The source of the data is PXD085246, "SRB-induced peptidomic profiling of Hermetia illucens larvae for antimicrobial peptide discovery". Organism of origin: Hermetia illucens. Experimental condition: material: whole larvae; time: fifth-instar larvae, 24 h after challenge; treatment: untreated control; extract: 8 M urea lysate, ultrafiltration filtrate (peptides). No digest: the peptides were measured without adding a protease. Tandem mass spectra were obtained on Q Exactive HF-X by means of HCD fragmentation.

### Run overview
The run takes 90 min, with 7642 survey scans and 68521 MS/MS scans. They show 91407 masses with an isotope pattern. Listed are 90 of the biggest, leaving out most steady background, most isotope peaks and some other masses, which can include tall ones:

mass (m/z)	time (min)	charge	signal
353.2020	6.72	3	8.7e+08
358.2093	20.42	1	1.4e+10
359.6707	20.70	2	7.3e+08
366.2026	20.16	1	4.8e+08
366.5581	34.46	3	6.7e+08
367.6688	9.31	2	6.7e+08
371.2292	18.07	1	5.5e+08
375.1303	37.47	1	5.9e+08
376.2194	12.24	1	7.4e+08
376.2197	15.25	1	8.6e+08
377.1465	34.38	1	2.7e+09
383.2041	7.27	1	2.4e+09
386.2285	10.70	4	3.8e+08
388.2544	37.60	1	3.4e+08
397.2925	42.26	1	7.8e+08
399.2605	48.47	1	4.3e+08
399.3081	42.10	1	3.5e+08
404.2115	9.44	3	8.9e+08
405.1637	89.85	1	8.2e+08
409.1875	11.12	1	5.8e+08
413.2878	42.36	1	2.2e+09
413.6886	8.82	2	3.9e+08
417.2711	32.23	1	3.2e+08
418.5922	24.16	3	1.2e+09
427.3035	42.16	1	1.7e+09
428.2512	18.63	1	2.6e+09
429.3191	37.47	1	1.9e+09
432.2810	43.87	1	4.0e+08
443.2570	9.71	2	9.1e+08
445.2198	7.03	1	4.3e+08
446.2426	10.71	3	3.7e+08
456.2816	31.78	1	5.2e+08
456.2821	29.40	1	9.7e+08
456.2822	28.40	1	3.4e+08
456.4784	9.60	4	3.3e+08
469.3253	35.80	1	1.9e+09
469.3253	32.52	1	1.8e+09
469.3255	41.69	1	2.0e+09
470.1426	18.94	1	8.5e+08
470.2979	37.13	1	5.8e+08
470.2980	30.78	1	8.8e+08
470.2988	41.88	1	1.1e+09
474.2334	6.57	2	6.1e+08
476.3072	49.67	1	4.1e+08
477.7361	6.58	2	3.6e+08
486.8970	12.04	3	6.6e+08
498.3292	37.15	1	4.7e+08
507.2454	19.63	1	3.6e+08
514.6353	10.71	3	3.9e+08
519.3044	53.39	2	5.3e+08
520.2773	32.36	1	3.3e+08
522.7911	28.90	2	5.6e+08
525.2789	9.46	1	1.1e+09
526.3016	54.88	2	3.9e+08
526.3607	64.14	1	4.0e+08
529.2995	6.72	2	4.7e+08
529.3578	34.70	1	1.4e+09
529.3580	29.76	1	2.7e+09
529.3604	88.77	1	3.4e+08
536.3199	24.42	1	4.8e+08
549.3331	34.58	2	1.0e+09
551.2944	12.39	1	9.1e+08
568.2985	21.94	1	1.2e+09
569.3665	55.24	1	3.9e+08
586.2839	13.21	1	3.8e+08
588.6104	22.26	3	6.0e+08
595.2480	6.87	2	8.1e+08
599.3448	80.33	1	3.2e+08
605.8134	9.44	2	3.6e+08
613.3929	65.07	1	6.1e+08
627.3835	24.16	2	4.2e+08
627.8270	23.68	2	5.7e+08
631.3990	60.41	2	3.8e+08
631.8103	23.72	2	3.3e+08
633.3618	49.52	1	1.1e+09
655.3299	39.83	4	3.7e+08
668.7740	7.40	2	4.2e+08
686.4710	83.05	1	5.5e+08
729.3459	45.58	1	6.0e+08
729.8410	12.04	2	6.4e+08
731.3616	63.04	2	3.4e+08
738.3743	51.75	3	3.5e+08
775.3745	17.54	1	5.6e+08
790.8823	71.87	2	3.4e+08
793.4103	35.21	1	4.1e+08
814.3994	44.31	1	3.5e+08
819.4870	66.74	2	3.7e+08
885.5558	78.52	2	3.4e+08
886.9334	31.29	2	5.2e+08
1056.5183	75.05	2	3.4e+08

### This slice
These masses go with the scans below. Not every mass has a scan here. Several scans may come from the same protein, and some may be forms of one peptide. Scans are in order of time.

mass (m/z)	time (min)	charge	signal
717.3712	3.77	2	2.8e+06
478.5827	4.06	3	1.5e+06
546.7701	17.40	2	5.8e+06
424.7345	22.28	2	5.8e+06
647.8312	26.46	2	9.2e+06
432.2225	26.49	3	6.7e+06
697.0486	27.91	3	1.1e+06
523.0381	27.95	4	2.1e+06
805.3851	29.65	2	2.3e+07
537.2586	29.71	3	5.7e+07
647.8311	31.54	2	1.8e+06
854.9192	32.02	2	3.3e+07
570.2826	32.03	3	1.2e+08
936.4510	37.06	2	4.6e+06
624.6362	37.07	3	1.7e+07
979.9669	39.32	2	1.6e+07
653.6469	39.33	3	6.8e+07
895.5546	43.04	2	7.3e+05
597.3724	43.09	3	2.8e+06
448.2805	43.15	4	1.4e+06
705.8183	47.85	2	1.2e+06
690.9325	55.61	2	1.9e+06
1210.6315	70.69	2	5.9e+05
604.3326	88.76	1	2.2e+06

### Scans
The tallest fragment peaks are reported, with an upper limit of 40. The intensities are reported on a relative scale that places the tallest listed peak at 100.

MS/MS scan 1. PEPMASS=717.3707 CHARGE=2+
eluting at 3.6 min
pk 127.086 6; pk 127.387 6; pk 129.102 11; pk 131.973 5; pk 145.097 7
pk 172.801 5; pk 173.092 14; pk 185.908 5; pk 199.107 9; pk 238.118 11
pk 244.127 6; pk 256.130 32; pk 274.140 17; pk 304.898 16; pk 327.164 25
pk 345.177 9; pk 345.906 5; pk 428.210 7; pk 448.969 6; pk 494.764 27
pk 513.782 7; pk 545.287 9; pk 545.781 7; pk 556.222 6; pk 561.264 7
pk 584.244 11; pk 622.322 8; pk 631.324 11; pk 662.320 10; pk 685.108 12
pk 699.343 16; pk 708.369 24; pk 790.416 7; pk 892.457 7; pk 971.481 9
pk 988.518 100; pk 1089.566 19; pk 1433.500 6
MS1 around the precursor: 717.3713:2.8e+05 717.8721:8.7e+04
Annotated peaks: 662.320 (y6), 790.416 (y7), 988.518 (y9), 494.764 (y9^2+), 1089.566 (y10), 545.287 (y10^2+), 631.324 (y12^2+), 173.092 (b2), 274.140 (b3), 345.177 (b4), 971.481 (y9-NH3), 622.322 (y12-H2O^2+), 256.130 (b3-H2O), 327.164 (b4-H2O), 428.210 (b5-H2O), 145.097 (a2), 708.369 (p-H2O^2+), 199.107 (internal TP)
Assignment: ATTATPTKTNRSGQ [confident, 99%]
Source protein: acetyl-CoA C-acyltransferase (HERILL_LOCUS11984, A0A7R8UYF4)

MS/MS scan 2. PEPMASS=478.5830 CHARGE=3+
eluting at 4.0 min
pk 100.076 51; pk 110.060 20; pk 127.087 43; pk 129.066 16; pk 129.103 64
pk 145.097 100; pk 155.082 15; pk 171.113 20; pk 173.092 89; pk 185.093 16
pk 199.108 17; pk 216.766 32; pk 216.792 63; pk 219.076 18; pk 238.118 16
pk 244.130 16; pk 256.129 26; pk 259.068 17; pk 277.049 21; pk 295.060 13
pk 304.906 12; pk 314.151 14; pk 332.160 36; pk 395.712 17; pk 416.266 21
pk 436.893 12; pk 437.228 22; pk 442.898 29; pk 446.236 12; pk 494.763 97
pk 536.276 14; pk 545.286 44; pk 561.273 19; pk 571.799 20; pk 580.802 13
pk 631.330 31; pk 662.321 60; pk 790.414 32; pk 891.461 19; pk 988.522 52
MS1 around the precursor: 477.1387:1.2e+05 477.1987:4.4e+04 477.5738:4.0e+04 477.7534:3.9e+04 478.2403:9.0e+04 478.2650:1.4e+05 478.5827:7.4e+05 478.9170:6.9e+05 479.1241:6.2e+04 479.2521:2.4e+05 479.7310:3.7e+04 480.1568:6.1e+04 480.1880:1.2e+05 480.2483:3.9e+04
Same neutral mass as scan 1, in a different charge state and at about the same time. Recurring here: scan 1's b2, y6, y7, y9, y9^2+, y10^2+ and y12^2+.
Annotated peaks: 561.273 (y5), 662.321 (y6), 790.414 (y7), 395.712 (y7^2+), 891.461 (y8), 446.236 (y8^2+), 988.522 (y9), 494.763 (y9^2+), 545.286 (y10^2+), 580.802 (y11^2+), 631.330 (y12^2+), 173.092 (b2), 129.066 (y1-H2O), 437.228 (y8-H2O^2+), 536.276 (y10-H2O^2+), 571.799 (y11-H2O^2+), 155.082 (b2-H2O), 256.129 (b3-H2O), 145.097 (a2), 171.113 (internal TP-CO), 199.108 (internal TP)
Assignment: ATTATPTKTNRSGQ [confident, 99%]
Source protein: acetyl-CoA C-acyltransferase (HERILL_LOCUS11984, A0A7R8UYF4)

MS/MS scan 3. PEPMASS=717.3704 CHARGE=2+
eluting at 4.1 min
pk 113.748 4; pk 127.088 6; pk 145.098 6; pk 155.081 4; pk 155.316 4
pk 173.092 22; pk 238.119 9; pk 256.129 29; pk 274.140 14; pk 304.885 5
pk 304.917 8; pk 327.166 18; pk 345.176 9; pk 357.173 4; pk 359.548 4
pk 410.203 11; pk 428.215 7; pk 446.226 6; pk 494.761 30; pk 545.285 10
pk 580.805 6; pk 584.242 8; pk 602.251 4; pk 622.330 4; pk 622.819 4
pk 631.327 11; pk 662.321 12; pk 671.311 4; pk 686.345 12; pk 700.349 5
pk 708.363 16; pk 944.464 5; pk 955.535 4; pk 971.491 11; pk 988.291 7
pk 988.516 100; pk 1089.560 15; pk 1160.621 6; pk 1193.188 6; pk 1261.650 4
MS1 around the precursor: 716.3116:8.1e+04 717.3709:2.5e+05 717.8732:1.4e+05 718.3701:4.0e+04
The same precursor as scan 1. The peaks in common include scan 1's b3, b4, y6, y9, y9^2+, y10, y10^2+ and y12^2+.
Annotated peaks: 662.321 (y6), 988.516 (y9), 494.761 (y9^2+), 1089.560 (y10), 545.285 (y10^2+), 580.805 (y11^2+), 1261.650 (y12), 631.327 (y12^2+), 173.092 (b2), 274.140 (b3), 345.176 (b4), 446.226 (b5), 971.491 (y9-NH3), 622.330 (y12-H2O^2+), 622.819 (y12-NH3^2+), 155.081 (b2-H2O), 256.129 (b3-H2O), 327.166 (b4-H2O), 428.215 (b5-H2O), 145.098 (a2), 708.363 (p-H2O^2+)
Assignment: ATTATPTKTNRSGQ [probable, 90%]
Source protein: acetyl-CoA C-acyltransferase (HERILL_LOCUS11984, A0A7R8UYF4)

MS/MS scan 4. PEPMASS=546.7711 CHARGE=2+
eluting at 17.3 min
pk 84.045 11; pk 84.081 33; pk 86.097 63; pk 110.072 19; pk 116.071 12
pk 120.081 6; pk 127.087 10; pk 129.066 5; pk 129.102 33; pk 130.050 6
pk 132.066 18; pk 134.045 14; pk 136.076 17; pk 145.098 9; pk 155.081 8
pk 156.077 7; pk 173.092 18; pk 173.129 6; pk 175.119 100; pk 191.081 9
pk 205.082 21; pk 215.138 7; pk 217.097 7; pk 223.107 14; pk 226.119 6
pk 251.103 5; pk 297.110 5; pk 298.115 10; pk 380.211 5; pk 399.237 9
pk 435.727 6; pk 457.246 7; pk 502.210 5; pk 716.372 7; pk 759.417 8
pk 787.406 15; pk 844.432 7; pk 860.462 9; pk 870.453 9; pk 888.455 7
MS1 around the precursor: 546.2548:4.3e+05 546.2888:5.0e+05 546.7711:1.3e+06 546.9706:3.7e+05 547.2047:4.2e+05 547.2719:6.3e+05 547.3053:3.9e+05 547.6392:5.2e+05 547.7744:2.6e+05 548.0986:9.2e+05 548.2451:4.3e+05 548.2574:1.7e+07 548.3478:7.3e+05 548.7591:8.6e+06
Annotated peaks: 134.045 (y1), 205.082 (y2), 399.237 (b3), 716.372 (b6), 787.406 (b7), 888.455 (b8), 870.453 (b8-H2O), 435.727 (b8-H2O^2+), 215.138 (a2), 759.417 (a7), 860.462 (a8), 226.119 (internal PGA), 84.045 (imm E-H2O), 86.097 (imm L/I), 136.076 (imm Y)
Assignment: IERYPGATAD [confident, 99%]
Source protein: acetyl-CoA C-acyltransferase (HERILL_LOCUS11984, A0A7R8UYF4)

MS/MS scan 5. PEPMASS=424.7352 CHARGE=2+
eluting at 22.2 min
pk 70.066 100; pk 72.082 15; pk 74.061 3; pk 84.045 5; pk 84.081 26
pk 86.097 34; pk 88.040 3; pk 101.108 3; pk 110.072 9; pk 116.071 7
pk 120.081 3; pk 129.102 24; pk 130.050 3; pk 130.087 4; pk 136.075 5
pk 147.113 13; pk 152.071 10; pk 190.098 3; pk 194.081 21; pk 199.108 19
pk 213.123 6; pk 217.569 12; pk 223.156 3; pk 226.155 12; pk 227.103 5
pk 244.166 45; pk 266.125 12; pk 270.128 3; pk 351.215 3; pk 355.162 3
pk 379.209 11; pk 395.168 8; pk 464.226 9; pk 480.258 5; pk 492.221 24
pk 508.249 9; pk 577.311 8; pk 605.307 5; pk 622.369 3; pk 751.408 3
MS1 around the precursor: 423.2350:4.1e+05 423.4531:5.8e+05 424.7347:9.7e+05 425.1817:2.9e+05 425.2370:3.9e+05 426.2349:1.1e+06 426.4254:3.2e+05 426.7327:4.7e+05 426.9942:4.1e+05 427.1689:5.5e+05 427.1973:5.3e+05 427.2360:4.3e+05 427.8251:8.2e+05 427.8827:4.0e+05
Annotated peaks: 147.113 (y1), 244.166 (y2), 622.369 (y6), 751.408 (y7), 227.103 (b2), 355.162 (b4), 492.221 (b5), 605.307 (b6), 129.102 (y1-H2O), 130.087 (y1-NH3), 226.155 (y2-H2O), 199.108 (a2), 464.226 (a5), 577.311 (a6), 266.125 (internal GAH), 379.209 (internal GAHI), 395.168 (internal EGAH), 70.066 (imm P), 84.045 (imm E-H2O), 84.081 (imm K-NH3), 86.097 (imm L/I), 101.108 (imm K), 110.072 (imm H)
Assignment: PEGAHIPK [probable, 90%]; else PEGAHLPK [unlikely, 5%]
I/L variants: identical fragment masses.
Source protein: Uncharacterized protein (HERILL_LOCUS6160, A0A7R8UMF6)

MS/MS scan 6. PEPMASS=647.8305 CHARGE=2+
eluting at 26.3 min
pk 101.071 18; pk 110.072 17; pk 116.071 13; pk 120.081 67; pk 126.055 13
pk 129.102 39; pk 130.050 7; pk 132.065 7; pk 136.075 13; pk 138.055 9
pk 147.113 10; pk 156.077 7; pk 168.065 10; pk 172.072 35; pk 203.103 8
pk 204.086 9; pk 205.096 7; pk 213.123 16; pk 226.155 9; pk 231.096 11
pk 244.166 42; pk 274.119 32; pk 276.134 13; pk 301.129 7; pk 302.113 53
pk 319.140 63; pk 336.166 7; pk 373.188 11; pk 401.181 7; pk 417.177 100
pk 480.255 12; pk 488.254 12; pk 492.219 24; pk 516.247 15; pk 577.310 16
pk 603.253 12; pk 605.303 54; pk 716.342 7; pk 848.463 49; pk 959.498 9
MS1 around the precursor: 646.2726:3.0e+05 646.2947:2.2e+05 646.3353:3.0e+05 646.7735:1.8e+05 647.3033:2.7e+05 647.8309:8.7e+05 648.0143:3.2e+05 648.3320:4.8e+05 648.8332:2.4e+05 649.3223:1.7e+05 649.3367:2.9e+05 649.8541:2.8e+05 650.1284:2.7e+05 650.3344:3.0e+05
Annotated peaks: 147.113 (y1), 244.166 (y2), 848.463 (y8), 172.072 (b2), 319.140 (b3), 129.102 (y1-H2O), 226.155 (y2-H2O), 959.498 (y9-NH3), 480.255 (y9-NH3^2+), 301.129 (b3-H2O), 302.113 (b3-NH3), 205.096 (internal GF), 276.134 (internal FQ), 373.188 (internal FQP), 492.219 (internal PEGAH), 605.303 (internal PEGAHI), 101.071 (imm Q), 110.072 (imm H), 120.081 (imm F)
Assignment: NGFQPEGAHIPK [probable, 85%]; else NGFQPEGAHLPK [unlikely, 5%]
I/L variants: identical fragment masses.
Source protein: Uncharacterized protein (HERILL_LOCUS6160, A0A7R8UMF6)

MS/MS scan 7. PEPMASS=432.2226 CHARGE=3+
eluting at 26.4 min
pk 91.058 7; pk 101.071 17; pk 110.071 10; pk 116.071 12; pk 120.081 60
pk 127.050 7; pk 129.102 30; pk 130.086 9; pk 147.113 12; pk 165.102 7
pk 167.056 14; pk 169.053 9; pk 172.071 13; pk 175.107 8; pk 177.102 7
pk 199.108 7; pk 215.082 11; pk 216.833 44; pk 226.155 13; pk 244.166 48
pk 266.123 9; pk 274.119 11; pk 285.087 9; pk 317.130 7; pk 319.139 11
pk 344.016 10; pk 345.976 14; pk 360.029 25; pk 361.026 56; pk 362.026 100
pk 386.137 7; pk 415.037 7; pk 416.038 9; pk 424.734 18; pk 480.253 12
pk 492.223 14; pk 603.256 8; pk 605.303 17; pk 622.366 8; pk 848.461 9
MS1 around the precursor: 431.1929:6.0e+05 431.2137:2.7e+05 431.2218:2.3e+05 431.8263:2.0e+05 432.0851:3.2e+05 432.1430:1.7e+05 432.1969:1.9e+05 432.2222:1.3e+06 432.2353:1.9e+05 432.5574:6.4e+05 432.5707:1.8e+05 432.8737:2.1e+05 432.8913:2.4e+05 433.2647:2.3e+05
Same neutral mass as scan 6, at another charge and at about the same time. Recurring here: scan 6's b2, b3, y1, y2 and y8.
Annotated peaks: 147.113 (y1), 244.166 (y2), 622.366 (y6), 848.461 (y8), 424.734 (y8^2+), 172.071 (b2), 319.139 (b3), 129.102 (y1-H2O), 130.086 (y1-NH3), 226.155 (y2-H2O), 480.253 (y9-NH3^2+), 266.123 (internal GAH), 492.223 (internal PEGAH), 605.303 (internal PEGAHI), 101.071 (imm Q), 110.071 (imm H), 120.081 (imm F)
Assignment: NGFQPEGAHIPK [probable, 90%]; else NGFQPEGAHLPK [unlikely, 5%]
I/L variants: identical fragment masses.
Source protein: Uncharacterized protein (HERILL_LOCUS6160, A0A7R8UMF6)

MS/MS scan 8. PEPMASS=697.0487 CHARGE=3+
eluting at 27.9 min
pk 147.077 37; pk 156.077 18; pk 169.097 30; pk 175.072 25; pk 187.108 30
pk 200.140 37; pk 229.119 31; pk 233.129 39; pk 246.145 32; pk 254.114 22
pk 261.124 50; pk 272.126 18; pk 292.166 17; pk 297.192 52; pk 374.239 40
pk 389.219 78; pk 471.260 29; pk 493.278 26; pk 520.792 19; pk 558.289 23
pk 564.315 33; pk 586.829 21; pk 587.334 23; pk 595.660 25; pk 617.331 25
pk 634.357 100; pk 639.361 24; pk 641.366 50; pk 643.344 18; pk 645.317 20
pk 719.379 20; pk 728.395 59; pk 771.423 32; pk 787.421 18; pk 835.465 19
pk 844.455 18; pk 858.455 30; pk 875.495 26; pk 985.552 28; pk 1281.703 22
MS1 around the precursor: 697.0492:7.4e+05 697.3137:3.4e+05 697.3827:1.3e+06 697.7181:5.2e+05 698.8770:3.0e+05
Annotated peaks: 246.145 (y2), 374.239 (y3), 634.357 (y5), 875.495 (y8), 175.072 (b2), 272.126 (b3), 471.260 (b5), 558.289 (b6), 643.344 (b13^2+), 728.395 (b15^2+), 858.455 (b17^2+), 229.119 (y2-NH3), 617.331 (y5-NH3), 254.114 (b3-H2O), 719.379 (b15-H2O^2+), 147.077 (a2), 169.097 (internal PA), 200.140 (internal AK), 233.129 (internal PY-CO), 261.124 (internal PY), 292.166 (internal YK), 297.192 (internal PAK), 389.219 (internal PYK)
Assignment: SSPAKSDDKAKVAGIPYKNL [probable, 90%]
Source protein: NAD(P) transhydrogenase, mitochondrial (HERILL_LOCUS7165, A0A7R8UP88)

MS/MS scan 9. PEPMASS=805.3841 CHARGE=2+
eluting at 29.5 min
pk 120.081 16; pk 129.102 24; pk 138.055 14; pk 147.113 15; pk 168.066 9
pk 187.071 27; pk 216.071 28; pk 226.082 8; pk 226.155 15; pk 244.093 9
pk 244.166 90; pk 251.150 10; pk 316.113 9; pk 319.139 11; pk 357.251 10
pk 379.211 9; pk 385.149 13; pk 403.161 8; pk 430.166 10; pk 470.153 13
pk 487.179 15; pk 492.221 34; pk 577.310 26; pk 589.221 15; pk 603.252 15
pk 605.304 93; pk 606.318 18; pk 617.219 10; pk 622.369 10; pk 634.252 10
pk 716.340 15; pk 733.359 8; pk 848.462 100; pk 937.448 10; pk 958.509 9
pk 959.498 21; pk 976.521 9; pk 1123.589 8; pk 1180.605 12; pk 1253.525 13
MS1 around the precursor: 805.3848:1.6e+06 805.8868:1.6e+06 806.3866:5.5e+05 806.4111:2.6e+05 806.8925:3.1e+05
Relative to scan 6, the neutral mass is about 315.11 Da heavier. Shared peaks include that scan's y1, y2 and y8. Moved by the same mass: that scan's b2 to 487.179 (b5 here), b3 to 634.252 (b6 here).
Annotated peaks: 147.113 (y1), 244.166 (y2), 357.251 (y3), 622.369 (y6), 848.462 (y8), 976.521 (y9), 1123.589 (y10), 1180.605 (y11), 187.071 (b2), 316.113 (b3), 487.179 (b5), 634.252 (b6), 1253.525 (b12), 129.102 (y1-H2O), 226.155 (y2-H2O), 958.509 (y9-H2O), 959.498 (y9-NH3), 470.153 (b5-NH3), 617.219 (b6-NH3), 226.082 (internal EN-H2O), 244.093 (internal EN), 251.150 (internal HI), 319.139 (internal NGF), 379.211 (internal GAHI), 492.221 (internal PEGAH), 605.304 (internal PEGAHI), 120.081 (imm F)
Assignment: ADENGFQPEGAHIPK [probable, 90%]; else ADENGFQPEGAHLPK [unlikely, 5%]
I/L variants: identical fragment masses.
Source protein: Uncharacterized protein (HERILL_LOCUS6160, A0A7R8UMF6)

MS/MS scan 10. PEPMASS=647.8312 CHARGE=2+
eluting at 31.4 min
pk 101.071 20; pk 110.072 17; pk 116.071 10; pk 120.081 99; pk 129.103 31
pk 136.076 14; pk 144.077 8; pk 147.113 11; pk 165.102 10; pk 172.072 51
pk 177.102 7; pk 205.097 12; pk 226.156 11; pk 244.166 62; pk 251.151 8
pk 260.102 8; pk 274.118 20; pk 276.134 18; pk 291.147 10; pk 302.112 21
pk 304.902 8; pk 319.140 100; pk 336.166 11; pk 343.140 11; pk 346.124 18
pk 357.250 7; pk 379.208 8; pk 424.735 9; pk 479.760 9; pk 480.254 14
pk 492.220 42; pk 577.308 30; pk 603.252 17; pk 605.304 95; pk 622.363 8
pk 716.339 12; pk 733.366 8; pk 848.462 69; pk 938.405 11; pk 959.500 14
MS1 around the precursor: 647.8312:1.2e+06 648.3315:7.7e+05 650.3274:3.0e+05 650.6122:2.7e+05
The same precursor as scan 6, but 5 min later. The peaks in common include scan 6's b2, b3, y1, y2 and y8.
Annotated peaks: 147.113 (y1), 244.166 (y2), 357.250 (y3), 622.363 (y6), 848.462 (y8), 424.735 (y8^2+), 172.072 (b2), 319.140 (b3), 938.405 (b9), 129.103 (y1-H2O), 226.156 (y2-H2O), 959.500 (y9-NH3), 479.760 (y9-H2O^2+), 480.254 (y9-NH3^2+), 302.112 (b3-NH3), 144.077 (a2), 291.147 (a3), 177.102 (internal GF-CO), 205.097 (internal GF), 251.151 (internal HI), 276.134 (internal FQ), 379.208 (internal GAHI), 492.220 (internal PEGAH), 605.304 (internal PEGAHI), 101.071 (imm Q), 110.072 (imm H), 120.081 (imm F)
Assignment: NGFQPEGAHIPK [probable, 90%]; else NGFQPEGAHLPK [unlikely, 5%]
I/L variants: identical fragment masses.
Source protein: Uncharacterized protein (HERILL_LOCUS6160, A0A7R8UMF6)

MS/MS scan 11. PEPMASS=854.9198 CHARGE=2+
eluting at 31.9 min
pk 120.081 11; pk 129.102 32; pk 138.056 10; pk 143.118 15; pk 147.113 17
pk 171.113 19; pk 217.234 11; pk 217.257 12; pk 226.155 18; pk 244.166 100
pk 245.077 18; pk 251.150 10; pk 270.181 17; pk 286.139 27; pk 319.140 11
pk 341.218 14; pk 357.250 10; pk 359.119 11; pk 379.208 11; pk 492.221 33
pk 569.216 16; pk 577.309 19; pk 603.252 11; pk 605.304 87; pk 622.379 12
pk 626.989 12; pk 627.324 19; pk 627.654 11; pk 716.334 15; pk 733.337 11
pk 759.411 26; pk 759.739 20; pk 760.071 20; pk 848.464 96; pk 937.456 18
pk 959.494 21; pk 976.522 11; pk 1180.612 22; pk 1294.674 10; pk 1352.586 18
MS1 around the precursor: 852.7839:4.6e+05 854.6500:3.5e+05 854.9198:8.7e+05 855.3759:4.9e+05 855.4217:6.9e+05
Relative to scan 9, the neutral mass is about 99.07 Da heavier. The peaks in common include scan 9's y1, y2, y3, y8, y9 and y11. Shifted by that mass: that scan's b2 to 286.139 (b3 here), b12 to 1352.586 (b13 here).
Annotated peaks: 147.113 (y1), 244.166 (y2), 357.250 (y3), 848.464 (y8), 976.522 (y9), 1180.612 (y11), 171.113 (b2), 286.139 (b3), 1352.586 (b13), 733.337 (b14^2+), 129.102 (y1-H2O), 226.155 (y2-H2O), 959.494 (y9-NH3), 569.216 (b6-NH3), 143.118 (a2), 245.077 (internal DE), 251.150 (internal HI), 319.140 (internal NGF), 359.119 (internal DEN), 379.208 (internal GAHI), 492.221 (internal PEGAH), 605.304 (internal PEGAHI), 120.081 (imm F)
Assignment: VADENGFQPEGAHIPK [confident, 99%]
Source protein: Uncharacterized protein (HERILL_LOCUS6160, A0A7R8UMF6)

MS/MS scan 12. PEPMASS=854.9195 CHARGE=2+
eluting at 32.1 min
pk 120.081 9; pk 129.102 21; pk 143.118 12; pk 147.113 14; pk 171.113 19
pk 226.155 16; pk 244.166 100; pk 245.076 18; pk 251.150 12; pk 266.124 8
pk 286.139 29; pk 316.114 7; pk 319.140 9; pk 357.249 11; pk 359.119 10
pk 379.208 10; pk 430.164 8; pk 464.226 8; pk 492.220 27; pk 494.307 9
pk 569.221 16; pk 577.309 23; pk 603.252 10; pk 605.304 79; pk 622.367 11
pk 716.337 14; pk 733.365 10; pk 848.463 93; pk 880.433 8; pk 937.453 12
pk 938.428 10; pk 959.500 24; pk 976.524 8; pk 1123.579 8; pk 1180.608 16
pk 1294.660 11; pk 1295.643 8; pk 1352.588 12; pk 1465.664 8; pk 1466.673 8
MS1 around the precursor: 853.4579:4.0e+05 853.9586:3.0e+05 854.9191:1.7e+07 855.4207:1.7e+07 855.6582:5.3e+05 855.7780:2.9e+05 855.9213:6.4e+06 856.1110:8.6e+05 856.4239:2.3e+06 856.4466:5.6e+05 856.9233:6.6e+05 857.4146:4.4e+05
The same precursor as scan 11 and at about the same time. The peaks in common include that scan's b3, b13, y1, y2, y3, y8, y9 and y11.
Annotated peaks: 147.113 (y1), 244.166 (y2), 357.249 (y3), 494.307 (y4), 622.367 (y6), 848.463 (y8), 976.524 (y9), 1180.608 (y11), 1294.660 (y12), 171.113 (b2), 286.139 (b3), 1352.588 (b13), 1465.664 (b14), 129.102 (y1-H2O), 226.155 (y2-H2O), 959.500 (y9-NH3), 569.221 (b6-NH3), 143.118 (a2), 245.076 (internal DE), 251.150 (internal HI), 266.124 (internal GAH), 316.114 (internal ADE), 319.140 (internal NGF), 359.119 (internal DEN), 379.208 (internal GAHI), 492.220 (internal PEGAH), 605.304 (internal PEGAHI), 120.081 (imm F), 1466.673 (b14 iso1)
Assignment: VADENGFQPEGAHIPK [confident, 99%]
Source protein: Uncharacterized protein (HERILL_LOCUS6160, A0A7R8UMF6)

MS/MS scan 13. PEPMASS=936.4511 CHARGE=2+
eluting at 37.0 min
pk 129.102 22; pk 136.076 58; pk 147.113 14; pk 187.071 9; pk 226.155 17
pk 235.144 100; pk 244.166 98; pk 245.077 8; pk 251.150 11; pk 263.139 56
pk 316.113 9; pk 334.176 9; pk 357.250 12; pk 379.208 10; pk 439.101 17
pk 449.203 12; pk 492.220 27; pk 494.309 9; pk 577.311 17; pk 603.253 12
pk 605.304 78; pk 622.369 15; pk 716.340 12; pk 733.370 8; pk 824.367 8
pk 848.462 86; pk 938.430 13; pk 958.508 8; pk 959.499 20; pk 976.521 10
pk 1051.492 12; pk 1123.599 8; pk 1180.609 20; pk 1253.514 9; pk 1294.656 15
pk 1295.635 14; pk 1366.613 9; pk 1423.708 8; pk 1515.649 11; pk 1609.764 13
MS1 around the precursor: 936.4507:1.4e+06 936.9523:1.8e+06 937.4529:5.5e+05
Against scan 11, this peptide measures about 163.06 Da heavier. The peaks in common include scan 11's y1, y2, y3, y8, y9 and y11. Shifted by that mass: scan 11's b2 to 334.176 (b3 here), b3 to 449.203 (b4 here), b13 to 1515.649 (b14 here).
Annotated peaks: 147.113 (y1), 244.166 (y2), 357.250 (y3), 494.309 (y4), 622.369 (y6), 848.462 (y8), 976.521 (y9), 1123.599 (y10), 1180.609 (y11), 1294.656 (y12), 1423.708 (y13), 1609.764 (y15), 263.139 (b2), 334.176 (b3), 449.203 (b4), 1515.649 (b14), 129.102 (y1-H2O), 226.155 (y2-H2O), 958.508 (y9-H2O), 959.499 (y9-NH3), 235.144 (a2), 187.071 (internal AD), 245.077 (internal DE), 251.150 (internal HI), 316.113 (internal ADE), 379.208 (internal GAHI), 492.220 (internal PEGAH), 605.304 (internal PEGAHI), 136.076 (imm Y)
Assignment: YVADENGFQPEGAHIPK [confident, 99%]
Source protein: Uncharacterized protein (HERILL_LOCUS6160, A0A7R8UMF6)

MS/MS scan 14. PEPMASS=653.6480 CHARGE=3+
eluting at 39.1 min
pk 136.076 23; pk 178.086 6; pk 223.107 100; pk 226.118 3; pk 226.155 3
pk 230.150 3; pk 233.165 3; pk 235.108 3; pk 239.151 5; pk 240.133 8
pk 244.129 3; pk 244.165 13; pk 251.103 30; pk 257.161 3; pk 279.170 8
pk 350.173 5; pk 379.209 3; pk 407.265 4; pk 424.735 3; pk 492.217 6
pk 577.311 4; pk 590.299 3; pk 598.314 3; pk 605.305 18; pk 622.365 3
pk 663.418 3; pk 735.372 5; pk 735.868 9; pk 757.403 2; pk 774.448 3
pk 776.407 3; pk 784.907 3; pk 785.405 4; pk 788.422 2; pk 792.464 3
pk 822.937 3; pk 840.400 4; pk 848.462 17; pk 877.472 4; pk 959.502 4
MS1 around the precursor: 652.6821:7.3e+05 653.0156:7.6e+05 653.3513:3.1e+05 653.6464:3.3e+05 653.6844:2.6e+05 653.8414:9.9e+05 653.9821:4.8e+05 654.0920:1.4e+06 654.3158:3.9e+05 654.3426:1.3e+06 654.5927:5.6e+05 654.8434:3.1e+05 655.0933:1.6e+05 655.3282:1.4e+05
Against scan 13, this peptide measures about 87.03 Da heavier. Recurring here: scan 13's y2, y6 and y8. Shifted by that mass: that scan's b2 to 350.173 (b3 here).
Annotated peaks: 244.165 (y2), 622.365 (y6), 848.462 (y8), 424.735 (y8^2+), 251.103 (b2), 350.173 (b3), 226.155 (y2-H2O), 959.502 (y9-NH3), 223.107 (a2), 226.118 (internal QP), 379.209 (internal GAHI), 492.217 (internal PEGAH), 605.305 (internal PEGAHI), 136.076 (imm Y)
Assignment: SYVADENGFQPEGAHIPK [probable, 90%]
Source protein: Uncharacterized protein (HERILL_LOCUS6160, A0A7R8UMF6)

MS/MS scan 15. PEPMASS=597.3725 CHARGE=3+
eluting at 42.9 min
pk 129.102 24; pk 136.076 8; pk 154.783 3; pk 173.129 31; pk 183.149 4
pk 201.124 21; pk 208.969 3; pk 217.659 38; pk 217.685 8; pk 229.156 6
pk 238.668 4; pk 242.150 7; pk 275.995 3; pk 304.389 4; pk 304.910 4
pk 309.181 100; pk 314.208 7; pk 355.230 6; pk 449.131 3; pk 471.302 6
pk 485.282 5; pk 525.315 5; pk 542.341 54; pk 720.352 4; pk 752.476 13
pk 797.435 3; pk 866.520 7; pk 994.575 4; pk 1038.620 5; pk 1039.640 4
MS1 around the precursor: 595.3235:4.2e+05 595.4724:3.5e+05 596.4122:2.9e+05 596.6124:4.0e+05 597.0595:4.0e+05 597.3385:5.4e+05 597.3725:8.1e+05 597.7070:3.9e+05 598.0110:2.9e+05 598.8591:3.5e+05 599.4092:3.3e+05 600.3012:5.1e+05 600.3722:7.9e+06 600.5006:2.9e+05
Annotated peaks: 542.341 (y5), 752.476 (y7), 866.520 (y8), 994.575 (y9), 201.124 (b2), 314.208 (b3), 1038.620 (b9), 525.315 (y5-NH3), 173.129 (a2)
Assignment: SIILQLKQNPLPAKRA [probable, 90%]
Source protein: Clathrin light chain (HERILL_LOCUS10906, A0A7R8YXU1)

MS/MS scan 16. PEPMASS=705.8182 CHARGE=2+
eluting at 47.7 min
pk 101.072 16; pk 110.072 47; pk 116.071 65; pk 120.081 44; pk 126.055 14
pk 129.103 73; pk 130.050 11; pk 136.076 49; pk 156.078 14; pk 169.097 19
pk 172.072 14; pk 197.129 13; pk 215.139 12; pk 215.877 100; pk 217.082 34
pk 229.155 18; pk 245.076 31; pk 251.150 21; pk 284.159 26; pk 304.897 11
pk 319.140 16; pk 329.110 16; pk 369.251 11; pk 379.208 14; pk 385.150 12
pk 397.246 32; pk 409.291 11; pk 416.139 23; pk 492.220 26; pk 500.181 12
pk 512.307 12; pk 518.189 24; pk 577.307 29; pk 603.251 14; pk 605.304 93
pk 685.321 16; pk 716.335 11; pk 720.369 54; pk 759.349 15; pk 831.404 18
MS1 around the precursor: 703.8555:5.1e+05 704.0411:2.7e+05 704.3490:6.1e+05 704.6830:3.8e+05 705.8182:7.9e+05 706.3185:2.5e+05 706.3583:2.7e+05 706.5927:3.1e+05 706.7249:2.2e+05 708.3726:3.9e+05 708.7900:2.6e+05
Annotated peaks: 116.071 (y1), 229.155 (y2), 720.369 (y7), 245.076 (b2), 416.139 (b4), 605.304 (y6-H2O), 831.404 (y8-NH3), 217.082 (a2), 319.140 (internal NGF), 379.208 (internal GAHL), 492.220 (internal PEGAH), 101.072 (imm Q), 110.072 (imm H), 120.081 (imm F)
Assignment: DENGFQPEGAHLP [possible, 45%]; else DENGFQPEGAHIP [possible, 45%]
I/L variants: identical fragment masses.
Source protein: Uncharacterized protein (HERILL_LOCUS6160, A0A7R8UMF6)

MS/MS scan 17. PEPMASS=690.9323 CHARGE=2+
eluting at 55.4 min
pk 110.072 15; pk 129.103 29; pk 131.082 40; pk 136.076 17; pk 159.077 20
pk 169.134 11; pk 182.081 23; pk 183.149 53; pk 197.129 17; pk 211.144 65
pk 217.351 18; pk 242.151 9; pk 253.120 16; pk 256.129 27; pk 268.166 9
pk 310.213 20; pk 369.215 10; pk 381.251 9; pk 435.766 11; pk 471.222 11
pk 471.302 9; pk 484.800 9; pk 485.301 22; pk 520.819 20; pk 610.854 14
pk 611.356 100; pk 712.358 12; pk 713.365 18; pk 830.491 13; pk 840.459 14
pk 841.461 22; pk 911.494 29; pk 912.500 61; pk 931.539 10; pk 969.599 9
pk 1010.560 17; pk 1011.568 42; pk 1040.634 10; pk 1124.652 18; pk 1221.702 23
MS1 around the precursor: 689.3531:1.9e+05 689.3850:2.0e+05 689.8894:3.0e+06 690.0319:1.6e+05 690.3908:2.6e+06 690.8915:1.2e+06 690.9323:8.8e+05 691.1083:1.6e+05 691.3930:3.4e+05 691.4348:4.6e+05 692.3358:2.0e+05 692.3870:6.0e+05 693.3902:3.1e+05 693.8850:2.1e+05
Annotated peaks: nothing assigned
Assignment: no reliable match

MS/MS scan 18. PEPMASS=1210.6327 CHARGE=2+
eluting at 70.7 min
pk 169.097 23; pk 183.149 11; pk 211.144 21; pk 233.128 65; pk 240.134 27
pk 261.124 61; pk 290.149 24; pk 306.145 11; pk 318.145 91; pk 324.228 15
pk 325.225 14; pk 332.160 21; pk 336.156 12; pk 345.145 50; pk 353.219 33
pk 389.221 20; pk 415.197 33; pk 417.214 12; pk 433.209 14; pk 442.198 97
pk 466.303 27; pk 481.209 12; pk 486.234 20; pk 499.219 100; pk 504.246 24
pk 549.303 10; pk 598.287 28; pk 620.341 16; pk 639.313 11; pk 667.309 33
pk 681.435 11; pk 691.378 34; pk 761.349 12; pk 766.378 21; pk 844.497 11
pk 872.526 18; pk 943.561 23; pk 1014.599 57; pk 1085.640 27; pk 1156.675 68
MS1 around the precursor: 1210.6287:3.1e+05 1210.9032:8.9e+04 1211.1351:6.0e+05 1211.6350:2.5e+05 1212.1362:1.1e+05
Annotated peaks: 345.145 (y2), 442.198 (y3), 499.219 (y4), 598.287 (y5), 761.349 (y6), 240.134 (b3), 353.219 (b4), 466.303 (b5), 681.435 (b7), 844.497 (b8), 1014.599 (b10), 1085.640 (b11), 1156.675 (b12), 481.209 (y4-H2O), 325.225 (a4), 169.097 (internal AP), 183.149 (internal PL-CO), 211.144 (internal PL), 233.128 (internal PY-CO), 261.124 (internal PY), 318.145 (internal GPY), 324.228 (internal PLI), 332.160 (internal PAY), 336.156 (internal AYT), 417.214 (internal YVGP), 433.209 (internal PAYT), 504.246 (internal PAYTA), 667.309 (internal PAYTAY)
Assignment: AAPLIKSYGLAAPAYTAYVGPYY [confident, 99%]
Source protein: Uncharacterized protein (HERILL_LOCUS5728, A0A7R8UKW5)

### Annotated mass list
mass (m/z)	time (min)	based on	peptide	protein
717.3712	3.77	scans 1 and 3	ATTATPTKTNRSGQ	acetyl-CoA C-acyltransferase (A0A7R8UYF4)
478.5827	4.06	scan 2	ATTATPTKTNRSGQ	acetyl-CoA C-acyltransferase (A0A7R8UYF4)
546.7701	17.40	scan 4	IERYPGATAD	acetyl-CoA C-acyltransferase (A0A7R8UYF4)
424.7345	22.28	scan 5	PEGAHIPK	Uncharacterized protein (A0A7R8UMF6)
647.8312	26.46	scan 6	NGFQPEGAHIPK	Uncharacterized protein (A0A7R8UMF6)
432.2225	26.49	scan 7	NGFQPEGAHIPK	Uncharacterized protein (A0A7R8UMF6)
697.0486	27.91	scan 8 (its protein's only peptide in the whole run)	SSPAKSDDKAKVAGIPYKNL	NAD(P) transhydrogenase, mitochondrial (A0A7R8UP88) (rests on one peptide)
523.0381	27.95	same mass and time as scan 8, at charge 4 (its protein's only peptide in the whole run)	SSPAKSDDKAKVAGIPYKNL	NAD(P) transhydrogenase, mitochondrial (A0A7R8UP88) (rests on one peptide)
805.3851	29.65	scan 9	ADENGFQPEGAHIPK	Uncharacterized protein (A0A7R8UMF6)
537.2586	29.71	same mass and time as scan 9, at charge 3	ADENGFQPEGAHIPK	Uncharacterized protein (A0A7R8UMF6)
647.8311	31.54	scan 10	NGFQPEGAHIPK	Uncharacterized protein (A0A7R8UMF6)
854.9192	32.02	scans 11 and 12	VADENGFQPEGAHIPK	Uncharacterized protein (A0A7R8UMF6)
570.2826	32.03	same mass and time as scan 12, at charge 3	VADENGFQPEGAHIPK	Uncharacterized protein (A0A7R8UMF6)
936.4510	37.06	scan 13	YVADENGFQPEGAHIPK	Uncharacterized protein (A0A7R8UMF6)
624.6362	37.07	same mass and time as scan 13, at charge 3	YVADENGFQPEGAHIPK	Uncharacterized protein (A0A7R8UMF6)
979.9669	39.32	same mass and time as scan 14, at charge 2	SYVADENGFQPEGAHIPK	Uncharacterized protein (A0A7R8UMF6)
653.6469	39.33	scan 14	SYVADENGFQPEGAHIPK	Uncharacterized protein (A0A7R8UMF6)
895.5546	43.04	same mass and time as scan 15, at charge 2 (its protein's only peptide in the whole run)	SIILQLKQNPLPAKRA	Clathrin light chain (A0A7R8YXU1) (rests on one peptide)
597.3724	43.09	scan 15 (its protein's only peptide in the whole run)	SIILQLKQNPLPAKRA	Clathrin light chain (A0A7R8YXU1) (rests on one peptide)
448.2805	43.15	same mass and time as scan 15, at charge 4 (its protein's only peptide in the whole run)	SIILQLKQNPLPAKRA	Clathrin light chain (A0A7R8YXU1) (rests on one peptide)
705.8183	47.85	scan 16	DENGFQPEGAHLP (I or L uncertain)	Uncharacterized protein (A0A7R8UMF6)
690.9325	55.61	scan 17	unassigned	-
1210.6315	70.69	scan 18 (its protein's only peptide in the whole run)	AAPLIKSYGLAAPAYTAYVGPYY	Uncharacterized protein (A0A7R8UKW5) (rests on one peptide)
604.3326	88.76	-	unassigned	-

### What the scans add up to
- Scans 1, 2, 3 and 4: 2 peptides of acetyl-CoA C-acyltransferase (HERILL_LOCUS11984, A0A7R8UYF4). These scans cover residues 28-41 and 459-468 of its 468 residues.
- Scans 5, 6, 7, 9, 10, 11, 12, 13, 14 and 16: 7 peptides of Uncharacterized protein (HERILL_LOCUS6160, A0A7R8UMF6). These scans cover residues 87-104 of its 104 residues.